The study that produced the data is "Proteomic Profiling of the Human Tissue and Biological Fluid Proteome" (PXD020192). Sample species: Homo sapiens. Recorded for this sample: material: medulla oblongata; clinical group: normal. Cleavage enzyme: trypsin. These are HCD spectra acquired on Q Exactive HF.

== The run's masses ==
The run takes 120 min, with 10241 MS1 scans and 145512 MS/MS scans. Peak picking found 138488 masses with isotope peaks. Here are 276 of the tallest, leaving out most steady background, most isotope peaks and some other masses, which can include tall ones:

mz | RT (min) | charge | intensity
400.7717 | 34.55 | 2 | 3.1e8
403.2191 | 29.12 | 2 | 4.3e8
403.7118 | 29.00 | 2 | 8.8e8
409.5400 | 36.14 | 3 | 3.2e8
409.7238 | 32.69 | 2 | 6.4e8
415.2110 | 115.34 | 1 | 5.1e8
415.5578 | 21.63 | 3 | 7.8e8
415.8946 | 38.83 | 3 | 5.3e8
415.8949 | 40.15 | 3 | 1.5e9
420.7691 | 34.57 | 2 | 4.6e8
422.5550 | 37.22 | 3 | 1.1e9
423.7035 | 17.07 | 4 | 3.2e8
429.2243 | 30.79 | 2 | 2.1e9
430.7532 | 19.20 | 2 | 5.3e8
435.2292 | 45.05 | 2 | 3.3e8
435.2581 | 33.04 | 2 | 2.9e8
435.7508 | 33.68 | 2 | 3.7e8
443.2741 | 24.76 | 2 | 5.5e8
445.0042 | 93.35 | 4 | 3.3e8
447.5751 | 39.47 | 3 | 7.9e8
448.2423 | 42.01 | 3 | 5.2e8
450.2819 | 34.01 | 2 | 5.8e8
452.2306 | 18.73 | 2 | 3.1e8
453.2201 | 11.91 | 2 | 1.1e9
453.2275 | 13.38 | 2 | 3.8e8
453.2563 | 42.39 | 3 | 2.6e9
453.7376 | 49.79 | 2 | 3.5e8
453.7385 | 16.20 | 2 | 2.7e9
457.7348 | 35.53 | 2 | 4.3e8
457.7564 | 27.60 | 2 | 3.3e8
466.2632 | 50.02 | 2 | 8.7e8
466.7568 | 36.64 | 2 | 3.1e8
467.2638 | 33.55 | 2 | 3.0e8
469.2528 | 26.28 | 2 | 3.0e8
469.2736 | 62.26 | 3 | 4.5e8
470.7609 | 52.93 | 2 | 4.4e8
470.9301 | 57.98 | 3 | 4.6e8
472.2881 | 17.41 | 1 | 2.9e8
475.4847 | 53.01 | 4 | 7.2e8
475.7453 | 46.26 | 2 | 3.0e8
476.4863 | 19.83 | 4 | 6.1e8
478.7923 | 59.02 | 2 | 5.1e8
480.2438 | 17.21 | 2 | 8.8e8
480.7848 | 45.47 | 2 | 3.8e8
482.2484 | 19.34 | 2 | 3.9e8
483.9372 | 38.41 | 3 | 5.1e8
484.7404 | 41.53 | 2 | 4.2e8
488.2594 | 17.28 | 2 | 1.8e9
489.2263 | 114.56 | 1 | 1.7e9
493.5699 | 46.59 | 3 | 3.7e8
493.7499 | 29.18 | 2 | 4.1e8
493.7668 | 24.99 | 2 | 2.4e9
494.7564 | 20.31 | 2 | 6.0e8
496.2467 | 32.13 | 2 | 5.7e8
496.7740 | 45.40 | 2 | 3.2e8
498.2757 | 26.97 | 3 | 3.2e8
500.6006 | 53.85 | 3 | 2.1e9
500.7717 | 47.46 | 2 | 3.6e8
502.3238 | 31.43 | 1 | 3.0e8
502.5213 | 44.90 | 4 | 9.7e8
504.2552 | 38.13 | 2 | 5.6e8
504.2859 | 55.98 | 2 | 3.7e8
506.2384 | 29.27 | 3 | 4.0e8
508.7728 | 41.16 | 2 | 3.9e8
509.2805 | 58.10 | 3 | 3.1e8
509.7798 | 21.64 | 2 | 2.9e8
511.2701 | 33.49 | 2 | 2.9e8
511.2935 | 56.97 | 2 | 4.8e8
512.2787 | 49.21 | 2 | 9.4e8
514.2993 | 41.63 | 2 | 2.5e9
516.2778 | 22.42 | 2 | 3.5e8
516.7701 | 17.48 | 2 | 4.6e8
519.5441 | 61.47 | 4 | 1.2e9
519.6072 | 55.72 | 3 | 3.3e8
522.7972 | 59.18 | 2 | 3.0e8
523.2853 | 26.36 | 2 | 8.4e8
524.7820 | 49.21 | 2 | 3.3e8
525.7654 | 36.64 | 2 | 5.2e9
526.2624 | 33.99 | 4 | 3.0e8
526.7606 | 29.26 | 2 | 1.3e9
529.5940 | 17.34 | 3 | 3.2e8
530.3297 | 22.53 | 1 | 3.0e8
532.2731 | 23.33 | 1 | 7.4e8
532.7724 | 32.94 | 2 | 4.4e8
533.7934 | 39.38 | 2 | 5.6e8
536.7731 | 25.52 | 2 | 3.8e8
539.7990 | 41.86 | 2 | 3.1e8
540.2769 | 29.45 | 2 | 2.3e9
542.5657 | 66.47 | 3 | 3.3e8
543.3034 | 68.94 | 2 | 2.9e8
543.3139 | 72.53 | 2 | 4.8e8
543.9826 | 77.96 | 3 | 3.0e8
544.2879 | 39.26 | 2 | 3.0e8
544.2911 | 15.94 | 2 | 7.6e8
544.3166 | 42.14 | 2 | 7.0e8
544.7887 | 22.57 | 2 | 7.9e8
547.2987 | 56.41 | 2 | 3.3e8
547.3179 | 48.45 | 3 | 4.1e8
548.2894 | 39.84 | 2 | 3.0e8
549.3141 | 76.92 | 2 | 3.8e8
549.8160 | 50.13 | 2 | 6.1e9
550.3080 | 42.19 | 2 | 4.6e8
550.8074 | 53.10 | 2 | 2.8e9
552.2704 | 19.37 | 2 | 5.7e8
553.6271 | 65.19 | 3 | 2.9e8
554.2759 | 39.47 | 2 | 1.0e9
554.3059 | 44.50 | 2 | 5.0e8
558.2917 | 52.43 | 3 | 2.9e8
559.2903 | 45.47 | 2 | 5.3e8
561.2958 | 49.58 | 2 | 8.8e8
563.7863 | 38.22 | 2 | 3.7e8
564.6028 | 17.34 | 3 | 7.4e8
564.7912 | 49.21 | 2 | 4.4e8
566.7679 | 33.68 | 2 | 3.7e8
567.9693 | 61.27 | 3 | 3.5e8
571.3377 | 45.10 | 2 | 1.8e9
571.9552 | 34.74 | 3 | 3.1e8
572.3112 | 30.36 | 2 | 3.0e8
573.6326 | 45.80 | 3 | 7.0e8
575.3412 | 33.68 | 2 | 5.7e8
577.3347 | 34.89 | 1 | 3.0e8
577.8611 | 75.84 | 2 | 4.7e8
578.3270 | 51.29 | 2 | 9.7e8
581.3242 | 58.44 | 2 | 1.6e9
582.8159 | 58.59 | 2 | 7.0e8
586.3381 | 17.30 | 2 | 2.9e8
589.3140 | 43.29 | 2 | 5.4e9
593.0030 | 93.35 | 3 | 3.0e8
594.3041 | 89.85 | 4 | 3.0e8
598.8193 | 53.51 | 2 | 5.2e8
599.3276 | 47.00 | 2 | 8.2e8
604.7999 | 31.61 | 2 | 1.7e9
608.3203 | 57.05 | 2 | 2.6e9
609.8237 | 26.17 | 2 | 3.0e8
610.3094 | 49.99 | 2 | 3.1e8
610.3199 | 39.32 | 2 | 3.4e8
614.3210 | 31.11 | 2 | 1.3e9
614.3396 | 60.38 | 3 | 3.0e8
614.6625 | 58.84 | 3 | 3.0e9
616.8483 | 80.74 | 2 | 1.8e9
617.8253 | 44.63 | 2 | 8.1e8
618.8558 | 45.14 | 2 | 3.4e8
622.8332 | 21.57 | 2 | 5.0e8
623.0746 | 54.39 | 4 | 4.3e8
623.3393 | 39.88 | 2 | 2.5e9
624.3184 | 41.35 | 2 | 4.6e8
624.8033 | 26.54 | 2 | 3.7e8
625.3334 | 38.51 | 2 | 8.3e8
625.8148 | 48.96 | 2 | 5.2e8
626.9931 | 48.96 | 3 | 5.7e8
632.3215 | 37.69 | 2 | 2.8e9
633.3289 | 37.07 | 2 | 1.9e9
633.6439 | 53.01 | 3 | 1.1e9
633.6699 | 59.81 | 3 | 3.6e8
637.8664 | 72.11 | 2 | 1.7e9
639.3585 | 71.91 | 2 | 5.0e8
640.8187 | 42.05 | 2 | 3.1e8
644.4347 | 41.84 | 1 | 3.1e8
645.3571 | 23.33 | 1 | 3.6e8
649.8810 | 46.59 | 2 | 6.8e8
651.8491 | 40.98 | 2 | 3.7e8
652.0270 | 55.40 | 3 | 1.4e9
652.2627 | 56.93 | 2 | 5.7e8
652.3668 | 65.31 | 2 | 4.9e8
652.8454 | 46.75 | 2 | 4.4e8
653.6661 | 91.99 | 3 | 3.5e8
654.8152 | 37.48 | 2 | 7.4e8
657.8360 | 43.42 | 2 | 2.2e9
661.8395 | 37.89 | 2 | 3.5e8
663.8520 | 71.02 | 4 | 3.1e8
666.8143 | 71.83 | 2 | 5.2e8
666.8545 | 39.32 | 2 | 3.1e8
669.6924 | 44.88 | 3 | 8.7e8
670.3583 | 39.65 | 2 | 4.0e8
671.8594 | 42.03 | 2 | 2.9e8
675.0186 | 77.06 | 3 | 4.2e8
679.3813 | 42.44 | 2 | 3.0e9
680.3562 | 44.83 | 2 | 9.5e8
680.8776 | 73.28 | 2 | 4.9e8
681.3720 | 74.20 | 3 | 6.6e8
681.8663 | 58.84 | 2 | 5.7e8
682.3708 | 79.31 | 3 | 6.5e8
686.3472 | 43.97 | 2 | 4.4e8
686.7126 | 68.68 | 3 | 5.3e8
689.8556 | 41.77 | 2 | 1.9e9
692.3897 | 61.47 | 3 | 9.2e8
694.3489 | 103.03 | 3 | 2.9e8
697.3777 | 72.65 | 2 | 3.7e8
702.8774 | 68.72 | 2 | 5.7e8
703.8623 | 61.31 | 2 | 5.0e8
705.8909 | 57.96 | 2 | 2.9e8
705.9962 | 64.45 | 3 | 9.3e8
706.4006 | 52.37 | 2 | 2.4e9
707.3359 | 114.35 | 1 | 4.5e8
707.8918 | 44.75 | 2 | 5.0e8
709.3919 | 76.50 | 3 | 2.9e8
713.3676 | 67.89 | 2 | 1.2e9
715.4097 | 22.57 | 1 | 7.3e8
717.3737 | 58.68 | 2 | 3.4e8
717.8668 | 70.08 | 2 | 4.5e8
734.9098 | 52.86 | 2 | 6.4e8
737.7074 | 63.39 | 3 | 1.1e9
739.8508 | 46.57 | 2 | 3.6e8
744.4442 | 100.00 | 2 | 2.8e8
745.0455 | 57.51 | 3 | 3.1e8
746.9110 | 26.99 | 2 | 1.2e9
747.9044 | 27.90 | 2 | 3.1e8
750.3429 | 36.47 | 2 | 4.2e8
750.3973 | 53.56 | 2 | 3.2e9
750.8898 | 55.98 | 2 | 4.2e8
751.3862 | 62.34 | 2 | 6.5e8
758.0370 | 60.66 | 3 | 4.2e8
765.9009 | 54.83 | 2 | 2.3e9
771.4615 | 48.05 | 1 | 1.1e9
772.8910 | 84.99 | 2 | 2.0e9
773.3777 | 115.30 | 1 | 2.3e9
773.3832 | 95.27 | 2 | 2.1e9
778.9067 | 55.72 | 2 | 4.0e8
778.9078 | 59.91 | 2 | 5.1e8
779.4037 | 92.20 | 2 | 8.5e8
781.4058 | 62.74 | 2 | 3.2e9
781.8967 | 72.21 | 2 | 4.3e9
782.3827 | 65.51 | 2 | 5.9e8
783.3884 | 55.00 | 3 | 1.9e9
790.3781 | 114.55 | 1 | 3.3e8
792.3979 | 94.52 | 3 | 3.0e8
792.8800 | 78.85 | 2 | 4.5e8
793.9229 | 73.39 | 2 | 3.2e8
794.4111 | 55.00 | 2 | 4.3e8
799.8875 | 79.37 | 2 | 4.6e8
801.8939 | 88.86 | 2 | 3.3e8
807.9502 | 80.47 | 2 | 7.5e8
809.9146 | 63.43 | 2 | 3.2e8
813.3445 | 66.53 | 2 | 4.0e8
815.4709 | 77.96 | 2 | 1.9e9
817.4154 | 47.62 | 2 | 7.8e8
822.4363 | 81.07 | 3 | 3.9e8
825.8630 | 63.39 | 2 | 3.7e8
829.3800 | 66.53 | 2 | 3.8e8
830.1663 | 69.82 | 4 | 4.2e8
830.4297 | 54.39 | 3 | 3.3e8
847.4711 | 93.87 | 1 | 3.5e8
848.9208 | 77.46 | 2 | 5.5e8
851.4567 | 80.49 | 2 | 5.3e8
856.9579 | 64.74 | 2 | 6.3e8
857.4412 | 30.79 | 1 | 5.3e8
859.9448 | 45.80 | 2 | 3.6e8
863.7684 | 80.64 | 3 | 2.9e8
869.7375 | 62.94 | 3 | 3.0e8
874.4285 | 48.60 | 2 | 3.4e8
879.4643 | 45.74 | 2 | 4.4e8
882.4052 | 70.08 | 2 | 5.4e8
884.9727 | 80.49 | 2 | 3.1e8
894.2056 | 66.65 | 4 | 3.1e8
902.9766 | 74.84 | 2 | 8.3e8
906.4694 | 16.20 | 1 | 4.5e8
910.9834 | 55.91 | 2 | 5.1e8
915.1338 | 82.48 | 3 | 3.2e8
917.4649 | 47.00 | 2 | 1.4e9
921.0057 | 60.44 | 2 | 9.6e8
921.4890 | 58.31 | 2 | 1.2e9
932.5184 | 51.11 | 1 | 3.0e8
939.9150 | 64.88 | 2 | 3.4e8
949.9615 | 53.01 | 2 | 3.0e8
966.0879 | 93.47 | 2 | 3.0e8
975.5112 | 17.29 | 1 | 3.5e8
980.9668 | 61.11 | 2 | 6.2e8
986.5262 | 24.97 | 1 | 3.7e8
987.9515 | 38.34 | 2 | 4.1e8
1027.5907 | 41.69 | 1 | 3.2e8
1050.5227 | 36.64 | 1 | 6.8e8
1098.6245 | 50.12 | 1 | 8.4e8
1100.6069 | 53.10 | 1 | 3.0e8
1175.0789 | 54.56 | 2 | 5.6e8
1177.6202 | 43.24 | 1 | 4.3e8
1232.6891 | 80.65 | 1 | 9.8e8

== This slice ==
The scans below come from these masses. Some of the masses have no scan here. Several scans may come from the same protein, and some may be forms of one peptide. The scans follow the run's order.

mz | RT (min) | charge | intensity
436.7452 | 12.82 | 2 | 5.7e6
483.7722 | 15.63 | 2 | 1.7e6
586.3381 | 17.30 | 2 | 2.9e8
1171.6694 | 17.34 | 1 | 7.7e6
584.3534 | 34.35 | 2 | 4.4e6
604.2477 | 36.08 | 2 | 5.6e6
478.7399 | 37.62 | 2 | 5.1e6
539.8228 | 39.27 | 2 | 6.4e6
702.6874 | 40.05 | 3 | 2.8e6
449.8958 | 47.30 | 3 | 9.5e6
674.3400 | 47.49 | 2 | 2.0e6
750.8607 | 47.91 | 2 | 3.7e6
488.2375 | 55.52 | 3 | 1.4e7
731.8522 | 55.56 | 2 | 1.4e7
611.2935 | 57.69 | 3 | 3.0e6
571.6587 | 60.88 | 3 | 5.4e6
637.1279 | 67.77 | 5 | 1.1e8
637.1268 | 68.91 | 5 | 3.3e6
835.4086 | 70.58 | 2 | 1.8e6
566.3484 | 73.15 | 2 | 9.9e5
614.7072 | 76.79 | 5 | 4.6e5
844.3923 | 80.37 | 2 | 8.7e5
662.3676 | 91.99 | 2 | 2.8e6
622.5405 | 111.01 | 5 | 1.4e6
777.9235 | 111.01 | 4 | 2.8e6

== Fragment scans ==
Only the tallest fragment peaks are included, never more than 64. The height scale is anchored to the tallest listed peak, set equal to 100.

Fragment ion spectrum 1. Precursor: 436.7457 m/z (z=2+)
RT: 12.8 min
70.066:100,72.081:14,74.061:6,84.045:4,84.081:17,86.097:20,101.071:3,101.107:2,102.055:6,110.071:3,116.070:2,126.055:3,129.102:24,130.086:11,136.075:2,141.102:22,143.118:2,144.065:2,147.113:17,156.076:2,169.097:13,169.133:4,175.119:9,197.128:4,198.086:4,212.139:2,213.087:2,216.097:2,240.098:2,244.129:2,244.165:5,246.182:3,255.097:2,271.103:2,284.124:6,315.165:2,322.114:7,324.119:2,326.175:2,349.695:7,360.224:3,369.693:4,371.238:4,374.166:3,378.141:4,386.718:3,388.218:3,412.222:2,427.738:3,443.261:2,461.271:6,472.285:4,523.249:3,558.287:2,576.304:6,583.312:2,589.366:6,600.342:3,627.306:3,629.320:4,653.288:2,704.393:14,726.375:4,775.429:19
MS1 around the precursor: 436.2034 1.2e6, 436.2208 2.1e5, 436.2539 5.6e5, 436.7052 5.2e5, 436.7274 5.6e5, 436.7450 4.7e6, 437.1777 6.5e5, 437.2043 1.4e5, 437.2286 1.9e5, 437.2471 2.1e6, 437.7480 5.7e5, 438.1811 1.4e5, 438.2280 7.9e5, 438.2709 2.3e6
Fragment annotation: 147.113 [y1+], 246.182 [y2+], 360.224 [y3+], 461.271 [y4+], 589.366 [y5+], 704.393 [y6+], 775.429 [y7+], 388.218 [y7++], 169.097 [b2+], 284.124 [b3+], 412.222 [b4+], 627.306 [b6+], 726.375 [b7+], 129.102 [y1-H2O+], 130.086 [y1-NH3+], 443.261 [y4-H2O+], 141.102 [a2+], 427.738 [parent-H2O++], 198.086 [int(TN-H2O)], 216.097 [int(TN)], 244.129 [int(DK)], 315.165 [int(ADK)], 70.066 [Imm-P], 72.081 [Imm-V], 74.061 [Imm-T], 84.081 [Imm-K-NH3], 101.107 [Imm-K]
Candidate sequences:
* PADKTNVK [99%]
From: Hemoglobin subunit alpha (HBA1, P69905) (or a close relative)

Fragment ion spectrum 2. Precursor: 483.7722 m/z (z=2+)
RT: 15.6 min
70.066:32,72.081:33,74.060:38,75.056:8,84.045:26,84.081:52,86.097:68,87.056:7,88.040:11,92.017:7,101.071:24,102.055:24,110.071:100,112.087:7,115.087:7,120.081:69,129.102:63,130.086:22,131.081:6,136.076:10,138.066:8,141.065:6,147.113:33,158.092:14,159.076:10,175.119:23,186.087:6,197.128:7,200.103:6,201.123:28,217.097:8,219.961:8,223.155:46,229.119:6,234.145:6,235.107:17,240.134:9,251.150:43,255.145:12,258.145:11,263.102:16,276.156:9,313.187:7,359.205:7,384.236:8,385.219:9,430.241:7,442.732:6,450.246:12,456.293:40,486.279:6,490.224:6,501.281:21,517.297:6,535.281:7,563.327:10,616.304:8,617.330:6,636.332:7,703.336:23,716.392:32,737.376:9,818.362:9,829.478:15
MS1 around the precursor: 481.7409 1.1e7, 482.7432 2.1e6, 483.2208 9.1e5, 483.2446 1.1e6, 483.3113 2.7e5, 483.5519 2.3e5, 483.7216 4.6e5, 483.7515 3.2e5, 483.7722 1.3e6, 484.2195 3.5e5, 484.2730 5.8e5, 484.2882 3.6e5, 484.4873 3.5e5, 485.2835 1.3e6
Fragment annotation: 147.113 [y1+], 276.156 [y2+], 517.297 [y4+], 716.392 [y6+], 829.478 [y7+], 251.150 [b2+], 450.246 [b4+], 563.327 [b5+], 129.102 [y1-H2O+], 130.086 [y1-NH3+], 258.145 [y2-H2O+], 223.155 [a2+], 313.187 [int(LAQ)], 84.045 [Imm-E-H2O], 84.081 [Imm-K-NH3], 86.097 [Imm-L/I], 101.071 [Imm-Q], 102.055 [Imm-E], 110.071 [Imm-H]
Candidate sequences:
* HLAQLQEK [99%]
From: Phytanoyl-CoA hydroxylase-interacting protein (PHYHIP, Q92561)

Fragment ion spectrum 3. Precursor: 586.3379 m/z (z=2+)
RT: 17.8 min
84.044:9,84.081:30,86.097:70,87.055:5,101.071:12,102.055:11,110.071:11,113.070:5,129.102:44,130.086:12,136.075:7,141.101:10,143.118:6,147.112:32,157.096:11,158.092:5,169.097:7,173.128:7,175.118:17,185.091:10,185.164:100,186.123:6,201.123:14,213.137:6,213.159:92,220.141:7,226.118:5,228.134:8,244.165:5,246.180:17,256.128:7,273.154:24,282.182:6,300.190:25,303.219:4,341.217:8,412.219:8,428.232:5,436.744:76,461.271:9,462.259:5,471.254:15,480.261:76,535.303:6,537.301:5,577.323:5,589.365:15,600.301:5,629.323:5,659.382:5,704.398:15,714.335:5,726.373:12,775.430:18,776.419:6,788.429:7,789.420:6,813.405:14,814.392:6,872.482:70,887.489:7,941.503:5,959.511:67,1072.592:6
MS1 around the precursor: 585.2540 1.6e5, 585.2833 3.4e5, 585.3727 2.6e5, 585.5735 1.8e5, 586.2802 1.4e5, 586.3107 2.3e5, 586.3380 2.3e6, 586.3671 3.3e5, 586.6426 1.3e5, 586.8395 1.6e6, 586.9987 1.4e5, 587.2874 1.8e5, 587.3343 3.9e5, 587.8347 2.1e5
Relative to scan 1, this peptide measures about 299.18 Da heavier. Recurring here: that scan's y1+, y2+, y4+, y5+, y6+ and y7+.
Fragment annotation: 147.112 [y1+], 246.180 [y2+], 461.271 [y4+], 589.365 [y5+], 704.398 [y6+], 775.430 [y7+], 872.482 [y8+], 436.744 [y8++], 959.511 [y9+], 480.261 [y9++], 1072.592 [y10+], 213.159 [b2+], 300.190 [b3+], 129.102 [y1-H2O+], 130.086 [y1-NH3+], 428.232 [y8-NH3++], 941.503 [y9-H2O+], 471.254 [y9-H2O++], 282.182 [b3-H2O+], 185.164 [a2+], 141.101 [int(PA-CO)], 157.096 [int(SP-CO)], 169.097 [int(PA)], 173.128 [int(LS-CO)], 185.091 [int(SP)], 201.123 [int(LS)], 256.128 [int(SPA)], 412.219 [int(PADK)], 84.081 [Imm-K-NH3], 86.097 [Imm-L/I], 87.055 [Imm-N]
Candidate sequences:
* VLSPADKTNVK [99%]
From: Hemoglobin subunit alpha (HBA1, P69905) (or a close relative)

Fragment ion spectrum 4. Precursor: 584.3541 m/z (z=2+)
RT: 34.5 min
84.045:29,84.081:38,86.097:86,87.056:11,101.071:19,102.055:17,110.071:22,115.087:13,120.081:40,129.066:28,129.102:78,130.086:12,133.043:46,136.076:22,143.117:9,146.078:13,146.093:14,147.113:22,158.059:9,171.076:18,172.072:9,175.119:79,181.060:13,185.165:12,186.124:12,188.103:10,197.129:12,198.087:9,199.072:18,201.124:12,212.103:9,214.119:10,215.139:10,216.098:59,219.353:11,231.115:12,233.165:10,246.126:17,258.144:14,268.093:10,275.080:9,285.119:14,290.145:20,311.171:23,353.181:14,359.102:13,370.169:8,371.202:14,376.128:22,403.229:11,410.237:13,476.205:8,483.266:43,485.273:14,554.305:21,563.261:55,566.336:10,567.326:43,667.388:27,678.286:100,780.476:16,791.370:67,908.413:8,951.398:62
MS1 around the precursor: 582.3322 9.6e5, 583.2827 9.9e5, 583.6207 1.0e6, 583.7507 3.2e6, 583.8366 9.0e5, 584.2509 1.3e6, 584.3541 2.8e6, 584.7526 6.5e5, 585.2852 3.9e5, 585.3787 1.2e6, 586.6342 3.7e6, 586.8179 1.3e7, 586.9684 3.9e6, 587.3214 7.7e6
Fragment annotation: 175.119 [y1+], 483.266 [y5+], 554.305 [y6+], 667.388 [y7+], 780.476 [b8+], 212.103 [b3-H2O+], 86.097 [Imm-L/I]
Candidate sequences:
* ASARILAPPGGR picked at isotope +2 [70%]
From: Dihydropyrimidinase-related protein 5 (DPYSL5, Q9BPU6), if the peptide is right

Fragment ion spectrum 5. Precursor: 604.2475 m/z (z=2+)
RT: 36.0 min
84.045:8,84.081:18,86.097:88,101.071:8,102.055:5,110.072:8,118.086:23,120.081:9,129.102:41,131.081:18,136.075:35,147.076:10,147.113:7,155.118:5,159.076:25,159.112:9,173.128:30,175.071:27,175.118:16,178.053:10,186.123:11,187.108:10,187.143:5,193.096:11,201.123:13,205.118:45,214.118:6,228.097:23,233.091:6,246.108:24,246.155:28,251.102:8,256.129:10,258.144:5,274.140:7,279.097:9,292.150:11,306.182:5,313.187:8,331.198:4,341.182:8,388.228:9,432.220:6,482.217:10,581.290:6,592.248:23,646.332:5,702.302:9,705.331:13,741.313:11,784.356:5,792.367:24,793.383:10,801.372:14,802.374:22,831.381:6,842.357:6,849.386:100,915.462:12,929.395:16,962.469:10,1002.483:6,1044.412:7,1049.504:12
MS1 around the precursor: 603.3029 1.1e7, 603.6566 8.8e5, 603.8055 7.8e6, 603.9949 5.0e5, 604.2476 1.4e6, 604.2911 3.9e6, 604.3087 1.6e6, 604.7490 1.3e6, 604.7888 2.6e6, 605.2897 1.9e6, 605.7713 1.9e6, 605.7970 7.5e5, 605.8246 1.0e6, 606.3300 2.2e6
Fragment annotation: 175.118 [y1+], 482.217 [y3+], 581.290 [y4+], 741.313 [y5+], 842.357 [y6+], 929.395 [y7+], 1044.412 [y8+], 279.097 [b2+], 251.102 [a2+], 120.081 [Imm-F], 136.075 [Imm-Y]
Candidate sequences:
* YDSTC(cam)VFC(cam)R [90%]
From: Adenosine 5'-monophosphoramidase HINT3 (HINT3, Q9NQE9)

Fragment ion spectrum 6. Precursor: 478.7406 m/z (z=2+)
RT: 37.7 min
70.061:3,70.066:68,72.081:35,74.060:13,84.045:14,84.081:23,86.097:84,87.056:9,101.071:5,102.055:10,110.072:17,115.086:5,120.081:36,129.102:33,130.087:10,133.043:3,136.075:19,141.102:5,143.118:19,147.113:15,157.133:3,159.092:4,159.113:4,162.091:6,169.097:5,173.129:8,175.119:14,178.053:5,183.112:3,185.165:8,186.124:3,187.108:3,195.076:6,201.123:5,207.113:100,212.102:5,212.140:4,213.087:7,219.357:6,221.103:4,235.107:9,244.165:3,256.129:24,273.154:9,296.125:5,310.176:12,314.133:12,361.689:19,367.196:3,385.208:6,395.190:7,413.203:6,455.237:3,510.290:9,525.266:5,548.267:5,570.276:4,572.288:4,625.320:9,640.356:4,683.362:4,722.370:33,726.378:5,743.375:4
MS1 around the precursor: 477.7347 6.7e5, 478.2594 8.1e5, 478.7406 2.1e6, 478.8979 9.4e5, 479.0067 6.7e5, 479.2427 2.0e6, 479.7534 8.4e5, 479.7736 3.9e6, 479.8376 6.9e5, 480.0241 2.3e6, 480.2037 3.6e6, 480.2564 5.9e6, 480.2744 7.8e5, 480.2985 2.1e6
Fragment annotation: 147.113 [y1+], 310.176 [y2+], 510.290 [y4+], 625.320 [y5+], 722.370 [y6+], 361.689 [y6++], 235.107 [b2+], 129.102 [y1-H2O+], 130.087 [y1-NH3+], 207.113 [a2+], 173.129 [int(TV-CO)], 183.112 [int(TV-H2O)], 201.123 [int(TV)], 213.087 [int(PD)], 296.125 [int(PDT-H2O)], 314.133 [int(PDT)], 413.203 [int(PDTV)], 70.066 [Imm-P], 72.081 [Imm-V], 74.060 [Imm-T], 84.081 [Imm-K-NH3], 120.081 [Imm-F], 136.075 [Imm-Y]
Candidate sequences:
* SFPDTVYK [70%]
From: Dihydropyrimidinase-related protein 5 (DPYSL5, Q9BPU6), if the peptide is right

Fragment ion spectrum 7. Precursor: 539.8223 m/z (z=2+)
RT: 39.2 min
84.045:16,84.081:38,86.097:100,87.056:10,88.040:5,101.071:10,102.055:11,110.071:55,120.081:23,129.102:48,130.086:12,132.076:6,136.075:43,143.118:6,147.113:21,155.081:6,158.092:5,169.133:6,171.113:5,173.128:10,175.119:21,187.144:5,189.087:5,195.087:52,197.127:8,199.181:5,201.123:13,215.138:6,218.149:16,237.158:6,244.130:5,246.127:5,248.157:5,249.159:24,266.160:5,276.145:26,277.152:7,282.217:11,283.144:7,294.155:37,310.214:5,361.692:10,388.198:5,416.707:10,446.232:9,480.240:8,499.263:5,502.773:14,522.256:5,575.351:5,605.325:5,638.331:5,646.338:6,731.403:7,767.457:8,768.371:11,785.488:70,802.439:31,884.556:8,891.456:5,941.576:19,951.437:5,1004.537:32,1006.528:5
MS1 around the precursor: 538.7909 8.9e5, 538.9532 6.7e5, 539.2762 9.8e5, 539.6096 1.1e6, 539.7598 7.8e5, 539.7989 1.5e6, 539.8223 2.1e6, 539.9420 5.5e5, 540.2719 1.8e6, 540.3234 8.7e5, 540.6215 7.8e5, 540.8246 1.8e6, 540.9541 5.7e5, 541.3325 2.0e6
Fragment annotation: 175.119 [y1+], 575.351 [y5+], 785.488 [y7+], 884.556 [y8+], 941.576 [y9+], 195.087 [b2+], 294.155 [b3+], 158.092 [y1-NH3+], 276.145 [b3-H2O+], 266.160 [a3+], 169.133 [int(VP-CO)], 173.128 [int(VT-CO)], 187.144 [int(TI-CO)], 197.127 [int(VP)], 201.123 [int(VT)], 215.138 [int(TI)], 310.214 [int(VPL)], 86.097 [Imm-L/I], 110.071 [Imm-H]
Candidate sequences:
* HGVPLVTISR [99%]
From: Dihydropyrimidinase-related protein 5 (DPYSL5, Q9BPU6) (or a close relative)

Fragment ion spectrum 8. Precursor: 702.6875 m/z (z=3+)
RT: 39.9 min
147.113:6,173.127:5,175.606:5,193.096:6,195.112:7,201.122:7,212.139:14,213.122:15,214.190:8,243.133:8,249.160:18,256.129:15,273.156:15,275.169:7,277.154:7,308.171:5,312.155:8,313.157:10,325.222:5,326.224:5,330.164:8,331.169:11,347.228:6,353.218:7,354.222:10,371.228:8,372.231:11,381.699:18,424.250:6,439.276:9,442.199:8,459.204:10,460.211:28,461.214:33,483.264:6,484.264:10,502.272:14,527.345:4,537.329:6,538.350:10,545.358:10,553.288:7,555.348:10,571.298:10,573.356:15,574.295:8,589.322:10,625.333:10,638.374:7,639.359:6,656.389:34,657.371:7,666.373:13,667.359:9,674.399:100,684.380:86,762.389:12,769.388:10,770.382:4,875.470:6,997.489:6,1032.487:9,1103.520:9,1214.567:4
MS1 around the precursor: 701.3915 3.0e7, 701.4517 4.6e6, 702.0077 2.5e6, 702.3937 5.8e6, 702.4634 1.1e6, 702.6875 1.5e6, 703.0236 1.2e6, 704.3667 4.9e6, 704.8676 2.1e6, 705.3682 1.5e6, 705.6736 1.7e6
Fragment annotation: 147.113 [y1+], 275.169 [y2+], 875.470 [y7+], 502.272 [y8++], 1103.520 [b9+], 1214.567 [b10-NH3+]
Candidate sequences:
* NFEDLQNEIKDSEIRQK [90%]
From: Probable oxidoreductase PXDNL (PXDNL, A1KZ92)

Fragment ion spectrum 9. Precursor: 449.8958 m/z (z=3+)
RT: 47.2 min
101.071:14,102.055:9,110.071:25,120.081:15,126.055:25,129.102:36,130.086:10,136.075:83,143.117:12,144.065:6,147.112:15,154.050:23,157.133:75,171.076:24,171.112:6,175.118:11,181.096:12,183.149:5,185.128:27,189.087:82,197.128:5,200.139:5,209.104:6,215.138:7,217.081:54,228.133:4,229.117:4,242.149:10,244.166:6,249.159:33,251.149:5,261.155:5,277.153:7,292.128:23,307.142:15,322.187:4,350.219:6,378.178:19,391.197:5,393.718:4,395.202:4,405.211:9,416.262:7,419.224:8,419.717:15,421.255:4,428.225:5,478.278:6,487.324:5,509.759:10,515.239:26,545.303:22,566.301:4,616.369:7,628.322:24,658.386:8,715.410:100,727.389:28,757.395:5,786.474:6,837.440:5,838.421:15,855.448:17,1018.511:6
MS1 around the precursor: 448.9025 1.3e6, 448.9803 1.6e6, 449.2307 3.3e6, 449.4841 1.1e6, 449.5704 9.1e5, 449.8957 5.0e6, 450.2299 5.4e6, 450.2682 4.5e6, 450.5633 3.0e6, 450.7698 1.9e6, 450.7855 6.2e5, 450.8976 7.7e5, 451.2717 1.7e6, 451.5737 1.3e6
Fragment annotation: 147.112 [y1+], 307.142 [y2+], 378.178 [y3+], 515.239 [y4+], 628.322 [y5+], 727.389 [y6+], 855.448 [y7+], 428.225 [y7++], 1018.511 [y8+], 509.759 [y8++], 566.301 [y9++], 217.081 [b2+], 129.102 [y1-H2O+], 130.086 [y1-NH3+], 838.421 [y7-NH3+], 419.717 [y7-NH3++], 189.087 [a2+], 200.139 [int(QV-CO)], 209.104 [int(HA)], 228.133 [int(QV)], 249.159 [int(LY-CO)], 251.149 [int(LH)], 277.153 [int(LY)], 292.128 [int(YQ)], 322.187 [int(LHA)], 350.219 [int(VLH)], 391.197 [int(YQV)], 405.211 [int(LYQ)], 421.255 [int(VLHA)], 478.278 [int(QVLH)], 101.071 [Imm-Q], 102.055 [Imm-E], 110.071 [Imm-H], 136.075 [Imm-Y]
Candidate sequences:
* SELYQVLHAC(cam)K [99%]
From: Dihydropyrimidinase-related protein 5 (DPYSL5, Q9BPU6)

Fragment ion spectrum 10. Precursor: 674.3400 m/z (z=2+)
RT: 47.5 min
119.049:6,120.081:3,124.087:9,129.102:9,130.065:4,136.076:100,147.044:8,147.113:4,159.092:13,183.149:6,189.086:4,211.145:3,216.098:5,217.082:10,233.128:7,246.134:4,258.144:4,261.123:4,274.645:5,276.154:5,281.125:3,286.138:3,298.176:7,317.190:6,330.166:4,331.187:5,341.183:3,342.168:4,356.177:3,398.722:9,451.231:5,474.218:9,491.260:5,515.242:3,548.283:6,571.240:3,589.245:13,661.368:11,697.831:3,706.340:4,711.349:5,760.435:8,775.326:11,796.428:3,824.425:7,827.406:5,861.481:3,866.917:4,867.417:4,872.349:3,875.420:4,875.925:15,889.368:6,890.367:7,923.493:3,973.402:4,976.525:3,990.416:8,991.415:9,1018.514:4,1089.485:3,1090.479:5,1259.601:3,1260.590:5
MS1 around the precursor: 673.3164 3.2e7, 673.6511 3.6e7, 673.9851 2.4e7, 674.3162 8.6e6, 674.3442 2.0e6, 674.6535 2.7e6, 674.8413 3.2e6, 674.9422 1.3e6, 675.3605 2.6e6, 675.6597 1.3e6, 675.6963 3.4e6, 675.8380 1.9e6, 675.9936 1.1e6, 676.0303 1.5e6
Fragment annotation: nothing assigned
Candidate sequences: no peptide assigned

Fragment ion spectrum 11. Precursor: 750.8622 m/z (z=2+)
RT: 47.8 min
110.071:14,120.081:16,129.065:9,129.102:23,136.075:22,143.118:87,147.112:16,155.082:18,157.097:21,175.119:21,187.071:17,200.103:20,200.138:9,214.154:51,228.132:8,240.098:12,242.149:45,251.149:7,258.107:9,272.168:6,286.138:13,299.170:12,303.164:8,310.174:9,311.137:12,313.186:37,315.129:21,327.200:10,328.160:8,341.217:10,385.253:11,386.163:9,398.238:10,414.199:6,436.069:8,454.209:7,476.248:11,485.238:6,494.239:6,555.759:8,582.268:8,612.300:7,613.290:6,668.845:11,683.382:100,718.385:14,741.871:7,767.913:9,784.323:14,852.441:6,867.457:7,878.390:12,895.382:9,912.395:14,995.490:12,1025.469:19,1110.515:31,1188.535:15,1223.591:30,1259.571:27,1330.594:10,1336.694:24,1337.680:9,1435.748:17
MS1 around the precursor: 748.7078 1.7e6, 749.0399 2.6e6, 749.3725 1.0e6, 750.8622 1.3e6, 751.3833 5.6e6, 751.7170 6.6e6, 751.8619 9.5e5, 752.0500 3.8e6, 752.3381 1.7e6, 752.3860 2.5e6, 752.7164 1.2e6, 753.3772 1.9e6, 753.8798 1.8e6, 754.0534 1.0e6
Fragment annotation: 147.112 [y1+], 454.209 [y3+], 582.268 [y4+], 784.323 [y6+], 912.395 [y7+], 1025.469 [y8+], 1188.535 [y9+], 1259.571 [y10+], 1330.594 [y11+], 242.149 [b2+], 313.186 [b3+], 476.248 [b4+], 129.102 [y1-H2O+], 143.118 [a1+], 214.154 [a2+], 120.081 [Imm-F], 136.075 [Imm-Y]
Candidate sequences:
* (cam)-IAAYLQSDQFC(cam)K [85%]
From: Glutathione S-transferase Mu 3 (GSTM3, P21266)

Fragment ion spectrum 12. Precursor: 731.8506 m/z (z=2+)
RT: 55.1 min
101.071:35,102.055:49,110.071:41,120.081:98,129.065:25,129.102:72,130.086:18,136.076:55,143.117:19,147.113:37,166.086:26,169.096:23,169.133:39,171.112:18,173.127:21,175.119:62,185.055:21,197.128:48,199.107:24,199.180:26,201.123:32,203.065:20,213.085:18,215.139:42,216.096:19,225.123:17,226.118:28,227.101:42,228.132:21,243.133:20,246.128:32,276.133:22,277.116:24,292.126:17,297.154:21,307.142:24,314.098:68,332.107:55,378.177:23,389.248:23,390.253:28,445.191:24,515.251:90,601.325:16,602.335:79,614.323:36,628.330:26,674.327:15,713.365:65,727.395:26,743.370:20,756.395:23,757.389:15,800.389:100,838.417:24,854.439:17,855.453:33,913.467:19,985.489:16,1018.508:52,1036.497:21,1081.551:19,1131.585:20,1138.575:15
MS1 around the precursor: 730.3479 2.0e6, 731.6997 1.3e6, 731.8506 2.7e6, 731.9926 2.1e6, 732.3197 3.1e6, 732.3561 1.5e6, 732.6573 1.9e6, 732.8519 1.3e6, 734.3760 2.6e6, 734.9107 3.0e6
Relative to scan 9, the neutral mass is about 115.02 Da heavier. The peaks in common include that scan's y1+, y2+, y3+, y5+, y6+, y7+ and y8+. Moved by the same mass: that scan's b2+ to 332.107 (b3+ here).
Fragment annotation: 147.113 [y1+], 307.142 [y2+], 378.177 [y3+], 628.330 [y5+], 727.395 [y6+], 855.453 [y7+], 1018.508 [y8+], 1131.585 [y9+], 674.327 [y11++], 203.065 [b2+], 332.107 [b3+], 445.191 [b4+], 129.102 [y1-H2O+], 130.086 [y1-NH3+], 838.417 [y7-NH3+], 185.055 [b2-H2O+], 314.098 [b3-H2O+], 1138.575 [b10-H2O+], 101.071 [Imm-Q], 102.055 [Imm-E], 110.071 [Imm-H], 136.076 [Imm-Y]
Candidate sequences:
* DSELYQVLHAC(cam)K [99%]
From: Dihydropyrimidinase-related protein 5 (DPYSL5, Q9BPU6)

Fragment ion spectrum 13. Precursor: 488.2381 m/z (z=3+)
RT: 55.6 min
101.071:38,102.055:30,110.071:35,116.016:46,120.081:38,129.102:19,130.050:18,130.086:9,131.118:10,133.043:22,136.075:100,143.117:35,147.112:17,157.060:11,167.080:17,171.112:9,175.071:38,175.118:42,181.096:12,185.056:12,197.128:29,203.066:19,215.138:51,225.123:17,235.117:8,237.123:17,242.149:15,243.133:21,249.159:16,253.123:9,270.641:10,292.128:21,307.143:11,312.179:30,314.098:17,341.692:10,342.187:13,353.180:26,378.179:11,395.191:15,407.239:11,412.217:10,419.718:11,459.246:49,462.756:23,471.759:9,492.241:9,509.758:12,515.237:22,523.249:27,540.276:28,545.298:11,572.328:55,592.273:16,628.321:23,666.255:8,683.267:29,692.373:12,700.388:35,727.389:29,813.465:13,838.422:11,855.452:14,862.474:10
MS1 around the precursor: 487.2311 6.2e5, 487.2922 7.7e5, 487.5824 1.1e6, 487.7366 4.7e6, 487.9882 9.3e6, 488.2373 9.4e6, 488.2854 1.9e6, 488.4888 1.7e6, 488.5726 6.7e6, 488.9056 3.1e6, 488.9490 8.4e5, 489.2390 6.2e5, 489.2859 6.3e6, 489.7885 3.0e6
Same neutral mass as scan 12, in a different charge state. Shared peaks include that scan's b2+, y1+, y2+, y3+, y5+, y6+ and y7+.
Fragment annotation: 147.112 [y1+], 307.143 [y2+], 378.179 [y3+], 515.237 [y4+], 628.321 [y5+], 727.389 [y6+], 855.452 [y7+], 509.758 [y8++], 203.066 [b2+], 129.102 [y1-H2O+], 130.086 [y1-NH3+], 838.422 [y7-NH3+], 419.718 [y7-NH3++], 185.056 [b2-H2O+], 314.098 [b3-H2O+], 175.071 [a2+], 101.071 [Imm-Q], 102.055 [Imm-E], 110.071 [Imm-H], 133.043 [Imm-C(cam)], 136.075 [Imm-Y]
Candidate sequences:
* DSELYQVLHAC(cam)K [99%]
From: Dihydropyrimidinase-related protein 5 (DPYSL5, Q9BPU6)

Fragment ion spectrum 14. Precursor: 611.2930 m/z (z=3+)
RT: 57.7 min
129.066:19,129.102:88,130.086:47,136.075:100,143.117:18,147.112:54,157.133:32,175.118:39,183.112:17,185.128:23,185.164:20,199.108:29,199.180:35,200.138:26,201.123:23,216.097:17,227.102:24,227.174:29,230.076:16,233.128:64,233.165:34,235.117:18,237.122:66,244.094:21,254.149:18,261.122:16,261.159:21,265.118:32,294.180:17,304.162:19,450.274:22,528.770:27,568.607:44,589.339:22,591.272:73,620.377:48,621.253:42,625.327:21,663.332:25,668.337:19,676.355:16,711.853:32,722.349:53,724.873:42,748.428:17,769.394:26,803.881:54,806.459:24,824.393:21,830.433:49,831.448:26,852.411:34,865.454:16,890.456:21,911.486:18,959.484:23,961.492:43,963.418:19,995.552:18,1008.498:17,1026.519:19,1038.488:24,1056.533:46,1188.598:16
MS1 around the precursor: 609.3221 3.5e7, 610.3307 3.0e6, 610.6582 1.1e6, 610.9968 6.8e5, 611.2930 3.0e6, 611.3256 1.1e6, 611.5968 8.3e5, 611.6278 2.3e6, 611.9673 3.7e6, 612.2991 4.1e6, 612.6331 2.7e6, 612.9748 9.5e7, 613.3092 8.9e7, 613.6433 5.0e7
Fragment annotation: 147.112 [y1+], 450.274 [y4+], 620.377 [y6+], 748.428 [y7+], 911.486 [y8+], 1026.519 [y9+], 722.349 [y12++], 803.881 [y13++], 852.411 [y14++], 568.607 [y14+++], 129.066 [b2+], 129.102 [y1-H2O+], 130.086 [y1-NH3+], 1008.498 [y9-H2O+], 136.075 [Imm-Y]
Candidate sequences:
* GAPYC(cam)EKDYQGLFGVK [99%]
From: Actin-binding LIM protein 1 (ABLIM1, O14639)

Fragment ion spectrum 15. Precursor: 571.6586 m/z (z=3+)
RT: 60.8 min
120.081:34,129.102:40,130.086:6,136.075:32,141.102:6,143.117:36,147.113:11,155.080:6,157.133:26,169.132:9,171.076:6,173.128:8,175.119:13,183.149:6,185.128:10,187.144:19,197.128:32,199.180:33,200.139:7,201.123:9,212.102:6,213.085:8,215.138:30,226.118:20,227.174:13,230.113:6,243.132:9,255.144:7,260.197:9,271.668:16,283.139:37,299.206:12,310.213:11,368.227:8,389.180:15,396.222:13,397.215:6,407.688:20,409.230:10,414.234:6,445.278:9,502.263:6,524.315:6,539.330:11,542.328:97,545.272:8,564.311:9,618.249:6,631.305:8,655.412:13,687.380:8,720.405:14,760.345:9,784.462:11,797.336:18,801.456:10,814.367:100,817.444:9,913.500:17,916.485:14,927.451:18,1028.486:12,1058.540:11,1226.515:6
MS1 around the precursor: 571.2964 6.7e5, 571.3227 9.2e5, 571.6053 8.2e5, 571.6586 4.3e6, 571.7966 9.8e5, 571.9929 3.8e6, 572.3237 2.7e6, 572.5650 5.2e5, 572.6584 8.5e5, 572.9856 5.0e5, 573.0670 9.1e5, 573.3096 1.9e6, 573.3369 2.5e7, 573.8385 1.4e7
Fragment annotation: 147.113 [y1+], 260.197 [y2+], 445.278 [y4+], 542.328 [y5+], 271.668 [y5++], 655.412 [y6+], 784.462 [y7+], 913.500 [y8+], 299.206 [b2+], 524.315 [b4+], 687.380 [b5+], 1058.540 [b8+], 129.102 [y1-H2O+], 130.086 [y1-NH3+], 141.102 [b2-H2O++], 143.117 [a1+], 283.139 [int(PGQ)], 389.180 [int(PQY)], 396.222 [int(LPGQ)], 502.263 [int(PQYL)], 631.305 [int(PQYLE)], 760.345 [int(PQYLEE)], 136.075 [Imm-Y]
Candidate sequences:
* (cam)-LKPQYLEELPGQLK [65%]
* LK(cam)PQYLEELPGQLK [10%]
From: Glutathione S-transferase Mu 3 (GSTM3, P21266), if the peptide is right

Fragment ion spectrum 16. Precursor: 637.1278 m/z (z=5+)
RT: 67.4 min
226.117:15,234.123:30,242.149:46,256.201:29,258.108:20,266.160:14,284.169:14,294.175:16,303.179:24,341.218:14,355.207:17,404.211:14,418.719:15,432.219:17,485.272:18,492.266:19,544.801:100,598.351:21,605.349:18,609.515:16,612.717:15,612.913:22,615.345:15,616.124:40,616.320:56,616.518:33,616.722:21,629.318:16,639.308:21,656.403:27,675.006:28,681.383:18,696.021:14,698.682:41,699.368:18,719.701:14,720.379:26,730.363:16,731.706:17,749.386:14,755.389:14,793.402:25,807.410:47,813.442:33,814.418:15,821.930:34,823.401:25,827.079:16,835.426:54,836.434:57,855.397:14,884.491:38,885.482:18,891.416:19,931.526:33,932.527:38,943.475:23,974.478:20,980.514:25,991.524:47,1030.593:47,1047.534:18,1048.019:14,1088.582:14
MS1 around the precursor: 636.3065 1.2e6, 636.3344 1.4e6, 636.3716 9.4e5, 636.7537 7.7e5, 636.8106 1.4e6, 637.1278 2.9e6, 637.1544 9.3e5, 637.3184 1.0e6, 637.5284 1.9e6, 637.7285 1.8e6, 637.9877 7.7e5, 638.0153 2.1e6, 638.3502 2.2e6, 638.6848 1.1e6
Fragment annotation: 284.169 [y2+], 355.207 [y3+], 492.266 [y4+], 605.349 [y5+], 303.179 [y5++], 720.379 [y6+], 807.410 [y7+], 404.211 [y7++], 991.524 [y9+], 485.272 [b5+], 598.351 [b6+], 813.442 [b8+], 884.491 [b9+], 266.160 [y2-H2O+], 681.383 [b7-H2O+], 616.320 [b12-NH3++], 242.149 [int(AVA)], 258.108 [int(ADA)]
Candidate sequences:
* KVADALTNAVAH(cam)VDDMPNALSALSDLHAHK [25%]
* KVADALTNAVAHVDDM(cam)PNALSALSDLHAHK [5%]
From: Hemoglobin subunit alpha (HBA1, P69905) (or a close relative), if the peptide is right

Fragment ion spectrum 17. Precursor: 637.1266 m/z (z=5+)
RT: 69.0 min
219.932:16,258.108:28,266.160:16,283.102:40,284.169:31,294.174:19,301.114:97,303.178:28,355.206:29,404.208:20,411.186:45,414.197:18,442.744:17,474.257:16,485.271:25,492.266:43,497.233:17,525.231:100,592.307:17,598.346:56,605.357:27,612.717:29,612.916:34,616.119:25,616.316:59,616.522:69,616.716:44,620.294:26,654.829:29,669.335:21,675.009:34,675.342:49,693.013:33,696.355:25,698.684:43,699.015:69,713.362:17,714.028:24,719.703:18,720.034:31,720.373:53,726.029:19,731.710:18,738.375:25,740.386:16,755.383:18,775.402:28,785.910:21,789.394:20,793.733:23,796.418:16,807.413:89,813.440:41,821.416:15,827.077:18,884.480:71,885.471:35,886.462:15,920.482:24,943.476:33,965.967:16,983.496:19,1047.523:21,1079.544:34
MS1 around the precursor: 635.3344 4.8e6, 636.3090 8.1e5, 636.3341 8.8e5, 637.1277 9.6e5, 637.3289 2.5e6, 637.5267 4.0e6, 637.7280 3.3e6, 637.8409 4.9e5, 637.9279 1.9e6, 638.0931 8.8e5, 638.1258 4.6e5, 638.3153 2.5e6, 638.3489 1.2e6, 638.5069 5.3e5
Fragment annotation: 284.169 [y2+], 355.206 [y3+], 492.266 [y4+], 605.357 [y5+], 303.178 [y5++], 720.373 [y6+], 807.413 [y7+], 404.208 [y7++], 920.482 [y8+], 485.271 [b5+], 598.346 [b6+], 813.440 [b8+], 884.480 [b9+], 442.744 [b9++], 789.394 [b15++], 821.416 [b24+++], 266.160 [y2-H2O+], 474.257 [y4-H2O+], 796.418 [b8-NH3+], 616.316 [b12-NH3++], 258.108 [int(ADA)]
Candidate sequences:
* KVADALTNAVAH(cam)VDDMPNALSALSDLHAHK [30%]
From: Hemoglobin subunit alpha (HBA1, P69905) (or a close relative), if the peptide is right

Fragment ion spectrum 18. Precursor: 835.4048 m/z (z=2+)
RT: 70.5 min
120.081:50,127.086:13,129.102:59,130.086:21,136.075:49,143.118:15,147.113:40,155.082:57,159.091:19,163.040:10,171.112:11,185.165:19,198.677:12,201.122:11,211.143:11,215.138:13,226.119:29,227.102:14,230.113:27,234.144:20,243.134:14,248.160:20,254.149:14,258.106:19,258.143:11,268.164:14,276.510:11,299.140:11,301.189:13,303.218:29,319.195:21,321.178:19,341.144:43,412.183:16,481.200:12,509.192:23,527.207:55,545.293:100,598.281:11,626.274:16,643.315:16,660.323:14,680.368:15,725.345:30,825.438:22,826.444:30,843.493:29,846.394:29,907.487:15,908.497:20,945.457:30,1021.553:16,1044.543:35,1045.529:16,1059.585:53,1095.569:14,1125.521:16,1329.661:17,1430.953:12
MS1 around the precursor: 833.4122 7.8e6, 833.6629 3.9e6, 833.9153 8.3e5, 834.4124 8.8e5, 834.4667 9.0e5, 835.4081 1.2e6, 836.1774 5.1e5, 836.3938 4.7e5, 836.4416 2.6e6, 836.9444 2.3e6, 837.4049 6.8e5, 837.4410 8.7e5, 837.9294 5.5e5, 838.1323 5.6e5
Fragment annotation: 147.113 [y1+], 248.160 [y2+], 319.195 [y3+], 545.293 [y5+], 660.323 [y6+], 846.394 [y7+], 945.457 [y8+], 1044.543 [y9+], 1329.661 [y12+], 155.082 [b2+], 226.119 [b3+], 341.144 [b4+], 412.183 [b5+], 527.207 [b6+], 626.274 [b7+], 725.345 [b8+], 1125.521 [b11+], 129.102 [y1-H2O+], 130.086 [y1-NH3+], 301.189 [y3-H2O+], 509.192 [b6-H2O+], 127.086 [a2+], 598.281 [a7+], 227.102 [int(PE)], 258.106 [int(ADA)], 159.091 [Imm-W]
Candidate sequences:
* PGADADVVVWDPEATK [99%]
From: Dihydropyrimidinase-related protein 5 (DPYSL5, Q9BPU6)

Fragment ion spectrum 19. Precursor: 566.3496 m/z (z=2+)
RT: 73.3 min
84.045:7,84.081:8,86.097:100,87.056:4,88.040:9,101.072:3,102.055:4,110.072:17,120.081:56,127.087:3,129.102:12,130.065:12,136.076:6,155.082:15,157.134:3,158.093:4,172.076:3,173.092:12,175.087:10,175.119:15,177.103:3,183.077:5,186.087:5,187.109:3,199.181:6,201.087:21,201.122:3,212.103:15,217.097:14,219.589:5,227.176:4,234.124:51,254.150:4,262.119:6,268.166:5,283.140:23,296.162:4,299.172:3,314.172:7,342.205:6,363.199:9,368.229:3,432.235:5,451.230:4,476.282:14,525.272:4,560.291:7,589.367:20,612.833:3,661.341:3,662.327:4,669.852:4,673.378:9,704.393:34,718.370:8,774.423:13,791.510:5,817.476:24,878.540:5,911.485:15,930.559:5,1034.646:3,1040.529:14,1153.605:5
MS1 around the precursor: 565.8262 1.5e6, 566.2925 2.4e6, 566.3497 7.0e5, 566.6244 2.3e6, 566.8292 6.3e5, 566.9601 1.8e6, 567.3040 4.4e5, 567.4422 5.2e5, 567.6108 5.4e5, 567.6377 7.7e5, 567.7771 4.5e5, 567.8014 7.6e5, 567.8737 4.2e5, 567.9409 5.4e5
Fragment annotation: 791.510 [y7+], 878.540 [y8+], 1034.646 [y10+], 155.082 [b2+], 254.150 [b3+], 129.102 [y1-H2O+], 127.087 [a2+], 84.081 [Imm-K-NH3], 86.097 [Imm-L/I], 110.072 [Imm-H]
Candidate sequences:
* PGVSPLALHIK [25%]
From: Inactive phospholipase C-like protein 1 (PLCL1, Q15111), if the peptide is right

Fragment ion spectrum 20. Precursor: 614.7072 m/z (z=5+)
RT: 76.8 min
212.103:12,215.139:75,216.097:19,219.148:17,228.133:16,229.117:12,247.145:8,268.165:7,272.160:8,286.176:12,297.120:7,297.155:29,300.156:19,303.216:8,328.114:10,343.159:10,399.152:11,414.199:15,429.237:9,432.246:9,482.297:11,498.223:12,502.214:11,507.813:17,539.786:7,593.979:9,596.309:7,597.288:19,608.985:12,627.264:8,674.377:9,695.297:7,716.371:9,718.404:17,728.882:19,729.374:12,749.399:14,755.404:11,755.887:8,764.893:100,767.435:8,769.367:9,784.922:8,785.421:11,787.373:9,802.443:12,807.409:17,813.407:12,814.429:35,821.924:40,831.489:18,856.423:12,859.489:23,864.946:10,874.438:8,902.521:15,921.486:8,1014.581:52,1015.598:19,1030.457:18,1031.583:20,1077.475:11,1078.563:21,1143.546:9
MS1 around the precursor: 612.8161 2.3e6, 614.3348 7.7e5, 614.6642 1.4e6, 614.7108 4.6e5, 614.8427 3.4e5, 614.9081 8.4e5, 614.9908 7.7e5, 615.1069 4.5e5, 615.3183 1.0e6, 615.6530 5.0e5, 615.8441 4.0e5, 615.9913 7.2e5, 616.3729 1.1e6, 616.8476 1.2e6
Fragment annotation: 807.409 [y7+], 1078.563 [y10+], 539.786 [y10++], 228.133 [b2+], 343.159 [b3+], 414.199 [b4+], 813.407 [b8+], 728.882 [y14-NH3++]
Candidate sequences:
* (cam)-VADALTNAVAHVDDM(ox)PNALSALSDLHAHK [35%]
From: Hemoglobin subunit alpha (HBA1, P69905) (or a close relative), if the peptide is right

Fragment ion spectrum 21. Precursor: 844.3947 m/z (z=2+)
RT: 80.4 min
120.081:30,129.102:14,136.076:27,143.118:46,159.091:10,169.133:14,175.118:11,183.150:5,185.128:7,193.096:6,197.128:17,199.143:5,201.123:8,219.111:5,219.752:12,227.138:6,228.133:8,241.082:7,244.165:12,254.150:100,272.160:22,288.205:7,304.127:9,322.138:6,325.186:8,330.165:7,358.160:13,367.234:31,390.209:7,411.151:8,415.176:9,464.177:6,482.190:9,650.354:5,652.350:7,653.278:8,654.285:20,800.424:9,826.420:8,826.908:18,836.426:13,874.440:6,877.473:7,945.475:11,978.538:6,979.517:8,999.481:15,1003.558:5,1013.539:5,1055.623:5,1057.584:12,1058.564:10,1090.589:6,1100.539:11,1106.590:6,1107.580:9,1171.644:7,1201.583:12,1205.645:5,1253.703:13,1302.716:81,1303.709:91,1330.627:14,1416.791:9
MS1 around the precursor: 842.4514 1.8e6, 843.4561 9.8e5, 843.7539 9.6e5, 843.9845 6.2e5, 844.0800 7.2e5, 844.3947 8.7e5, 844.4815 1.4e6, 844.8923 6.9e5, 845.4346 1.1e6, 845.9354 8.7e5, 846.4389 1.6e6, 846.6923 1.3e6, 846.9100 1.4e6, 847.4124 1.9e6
Fragment annotation: 175.118 [y1+], 390.209 [y4+], 650.354 [y6+], 836.426 [y8+], 999.481 [y9+], 1100.539 [y10+], 1201.583 [y11+], 1330.627 [y12+], 358.160 [b3+], 241.082 [b2-H2O+], 330.165 [a3+], 120.081 [Imm-F], 136.076 [Imm-Y]
Candidate sequences:
* (ac)-TDVETTYADFIASGR [99%]
From: cAMP-dependent protein kinase inhibitor alpha (PKIA, P61925)

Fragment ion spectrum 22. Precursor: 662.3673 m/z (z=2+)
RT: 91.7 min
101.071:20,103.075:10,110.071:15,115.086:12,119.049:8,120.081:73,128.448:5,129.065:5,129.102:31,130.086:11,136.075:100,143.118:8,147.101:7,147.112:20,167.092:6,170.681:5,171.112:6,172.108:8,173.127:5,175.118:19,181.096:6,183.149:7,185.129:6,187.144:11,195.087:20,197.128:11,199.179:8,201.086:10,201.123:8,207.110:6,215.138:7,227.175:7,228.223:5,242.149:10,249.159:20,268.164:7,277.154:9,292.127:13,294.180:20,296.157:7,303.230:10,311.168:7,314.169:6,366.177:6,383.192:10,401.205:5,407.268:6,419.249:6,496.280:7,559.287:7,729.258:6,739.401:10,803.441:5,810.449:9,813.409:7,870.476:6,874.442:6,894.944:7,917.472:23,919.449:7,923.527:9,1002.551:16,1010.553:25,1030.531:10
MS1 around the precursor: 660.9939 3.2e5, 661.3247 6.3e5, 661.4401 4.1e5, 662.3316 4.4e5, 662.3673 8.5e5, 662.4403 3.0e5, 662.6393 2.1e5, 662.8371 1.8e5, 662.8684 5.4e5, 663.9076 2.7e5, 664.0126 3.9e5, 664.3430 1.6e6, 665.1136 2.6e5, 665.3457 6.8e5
Fragment annotation: nothing assigned
Candidate sequences: no reliable match

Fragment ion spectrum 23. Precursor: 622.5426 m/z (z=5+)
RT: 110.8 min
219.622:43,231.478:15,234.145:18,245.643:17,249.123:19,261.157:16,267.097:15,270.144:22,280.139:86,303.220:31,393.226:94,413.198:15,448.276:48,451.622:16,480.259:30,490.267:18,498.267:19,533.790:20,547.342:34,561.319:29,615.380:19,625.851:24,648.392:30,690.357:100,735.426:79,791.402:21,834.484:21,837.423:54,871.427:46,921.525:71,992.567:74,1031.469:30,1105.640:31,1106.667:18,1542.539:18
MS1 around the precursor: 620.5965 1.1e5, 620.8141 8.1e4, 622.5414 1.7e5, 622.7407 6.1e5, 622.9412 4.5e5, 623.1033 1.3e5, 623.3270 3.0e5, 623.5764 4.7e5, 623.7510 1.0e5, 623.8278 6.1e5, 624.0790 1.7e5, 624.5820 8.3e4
Fragment annotation: 234.145 [y2+], 448.276 [y4+], 547.342 [y5+], 648.392 [y6+], 735.426 [y7+], 834.484 [y8+], 921.525 [y9+], 992.567 [y10+], 1105.640 [y11+], 280.139 [b3+], 393.226 [b4+], 245.643 [b5++], 561.319 [b6+], 690.357 [b7+], 837.423 [b8+], 249.123 [int(FT)], 270.144 [int(TPA)]
Candidate sequences:
* AAHLPAEFTPAVHASLDKFLASVSTVLTSK [99%]
From: Hemoglobin subunit alpha (HBA1, P69905) (or a close relative)

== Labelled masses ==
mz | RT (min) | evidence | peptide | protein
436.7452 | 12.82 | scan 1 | PADKTNVK | HBA1 (or a close relative)
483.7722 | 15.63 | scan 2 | HLAQLQEK | PHYHIP
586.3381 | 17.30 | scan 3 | VLSPADKTNVK | HBA1 (or a close relative)
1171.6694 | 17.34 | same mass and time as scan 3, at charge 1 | VLSPADKTNVK | HBA1 (or a close relative)
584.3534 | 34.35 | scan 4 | ASARILAPPGGR picked at isotope +2 (uncertain) | DPYSL5, if the peptide is right
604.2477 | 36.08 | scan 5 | YDSTC(cam)VFC(cam)R | HINT3
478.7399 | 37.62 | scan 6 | SFPDTVYK (uncertain) | DPYSL5, if the peptide is right
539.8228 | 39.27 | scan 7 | HGVPLVTISR | DPYSL5 (or a close relative)
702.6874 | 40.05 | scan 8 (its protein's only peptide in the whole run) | NFEDLQNEIKDSEIRQK | PXDNL (rests on one peptide)
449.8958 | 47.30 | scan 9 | SELYQVLHAC(cam)K | DPYSL5
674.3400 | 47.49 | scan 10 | no label | -
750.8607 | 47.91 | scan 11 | (cam)-IAAYLQSDQFC(cam)K | GSTM3
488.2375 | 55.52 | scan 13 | DSELYQVLHAC(cam)K | DPYSL5
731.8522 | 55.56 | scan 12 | DSELYQVLHAC(cam)K | DPYSL5
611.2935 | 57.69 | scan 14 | GAPYC(cam)EKDYQGLFGVK | ABLIM1
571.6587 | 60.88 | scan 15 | (cam)-LKPQYLEELPGQLK (uncertain) | GSTM3, if the peptide is right
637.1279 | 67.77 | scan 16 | KVADALTNAVAH(cam)VDDMPNALSALSDLHAHK (only a guess) | HBA1 (or a close relative), if the peptide is right
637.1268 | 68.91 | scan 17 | KVADALTNAVAH(cam)VDDMPNALSALSDLHAHK (only a guess) | HBA1 (or a close relative), if the peptide is right
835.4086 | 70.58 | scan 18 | PGADADVVVWDPEATK | DPYSL5
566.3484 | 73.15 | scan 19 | PGVSPLALHIK (only a guess) | PLCL1, if the peptide is right
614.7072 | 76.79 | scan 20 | (cam)-VADALTNAVAHVDDM(ox)PNALSALSDLHAHK (only a guess) | HBA1 (or a close relative), if the peptide is right
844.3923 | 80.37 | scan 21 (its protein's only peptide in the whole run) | (ac)-TDVETTYADFIASGR | PKIA (rests on one peptide)
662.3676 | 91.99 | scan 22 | no label | -
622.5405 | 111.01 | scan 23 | AAHLPAEFTPAVHASLDKFLASVSTVLTSK | HBA1 (or a close relative)
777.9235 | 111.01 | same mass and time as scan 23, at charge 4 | AAHLPAEFTPAVHASLDKFLASVSTVLTSK | HBA1 (or a close relative)

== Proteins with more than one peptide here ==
- Scans 1, 3 and 23: 3 peptides of Hemoglobin subunit alpha (HBA1, P69905). These scans cover residues 2-12 and 111-140 of its 142 residues. Scans 16, 17 and 20 may belong here too.
- Scans 7, 9, 12, 13 and 18: 4 peptides of Dihydropyrimidinase-related protein 5 (DPYSL5, Q9BPU6). These scans cover residues 171-182, 396-411 and 433-442 of its 564 residues. 1 of the peptides could also come from a close relative. Scans 4 and 6 may belong here too.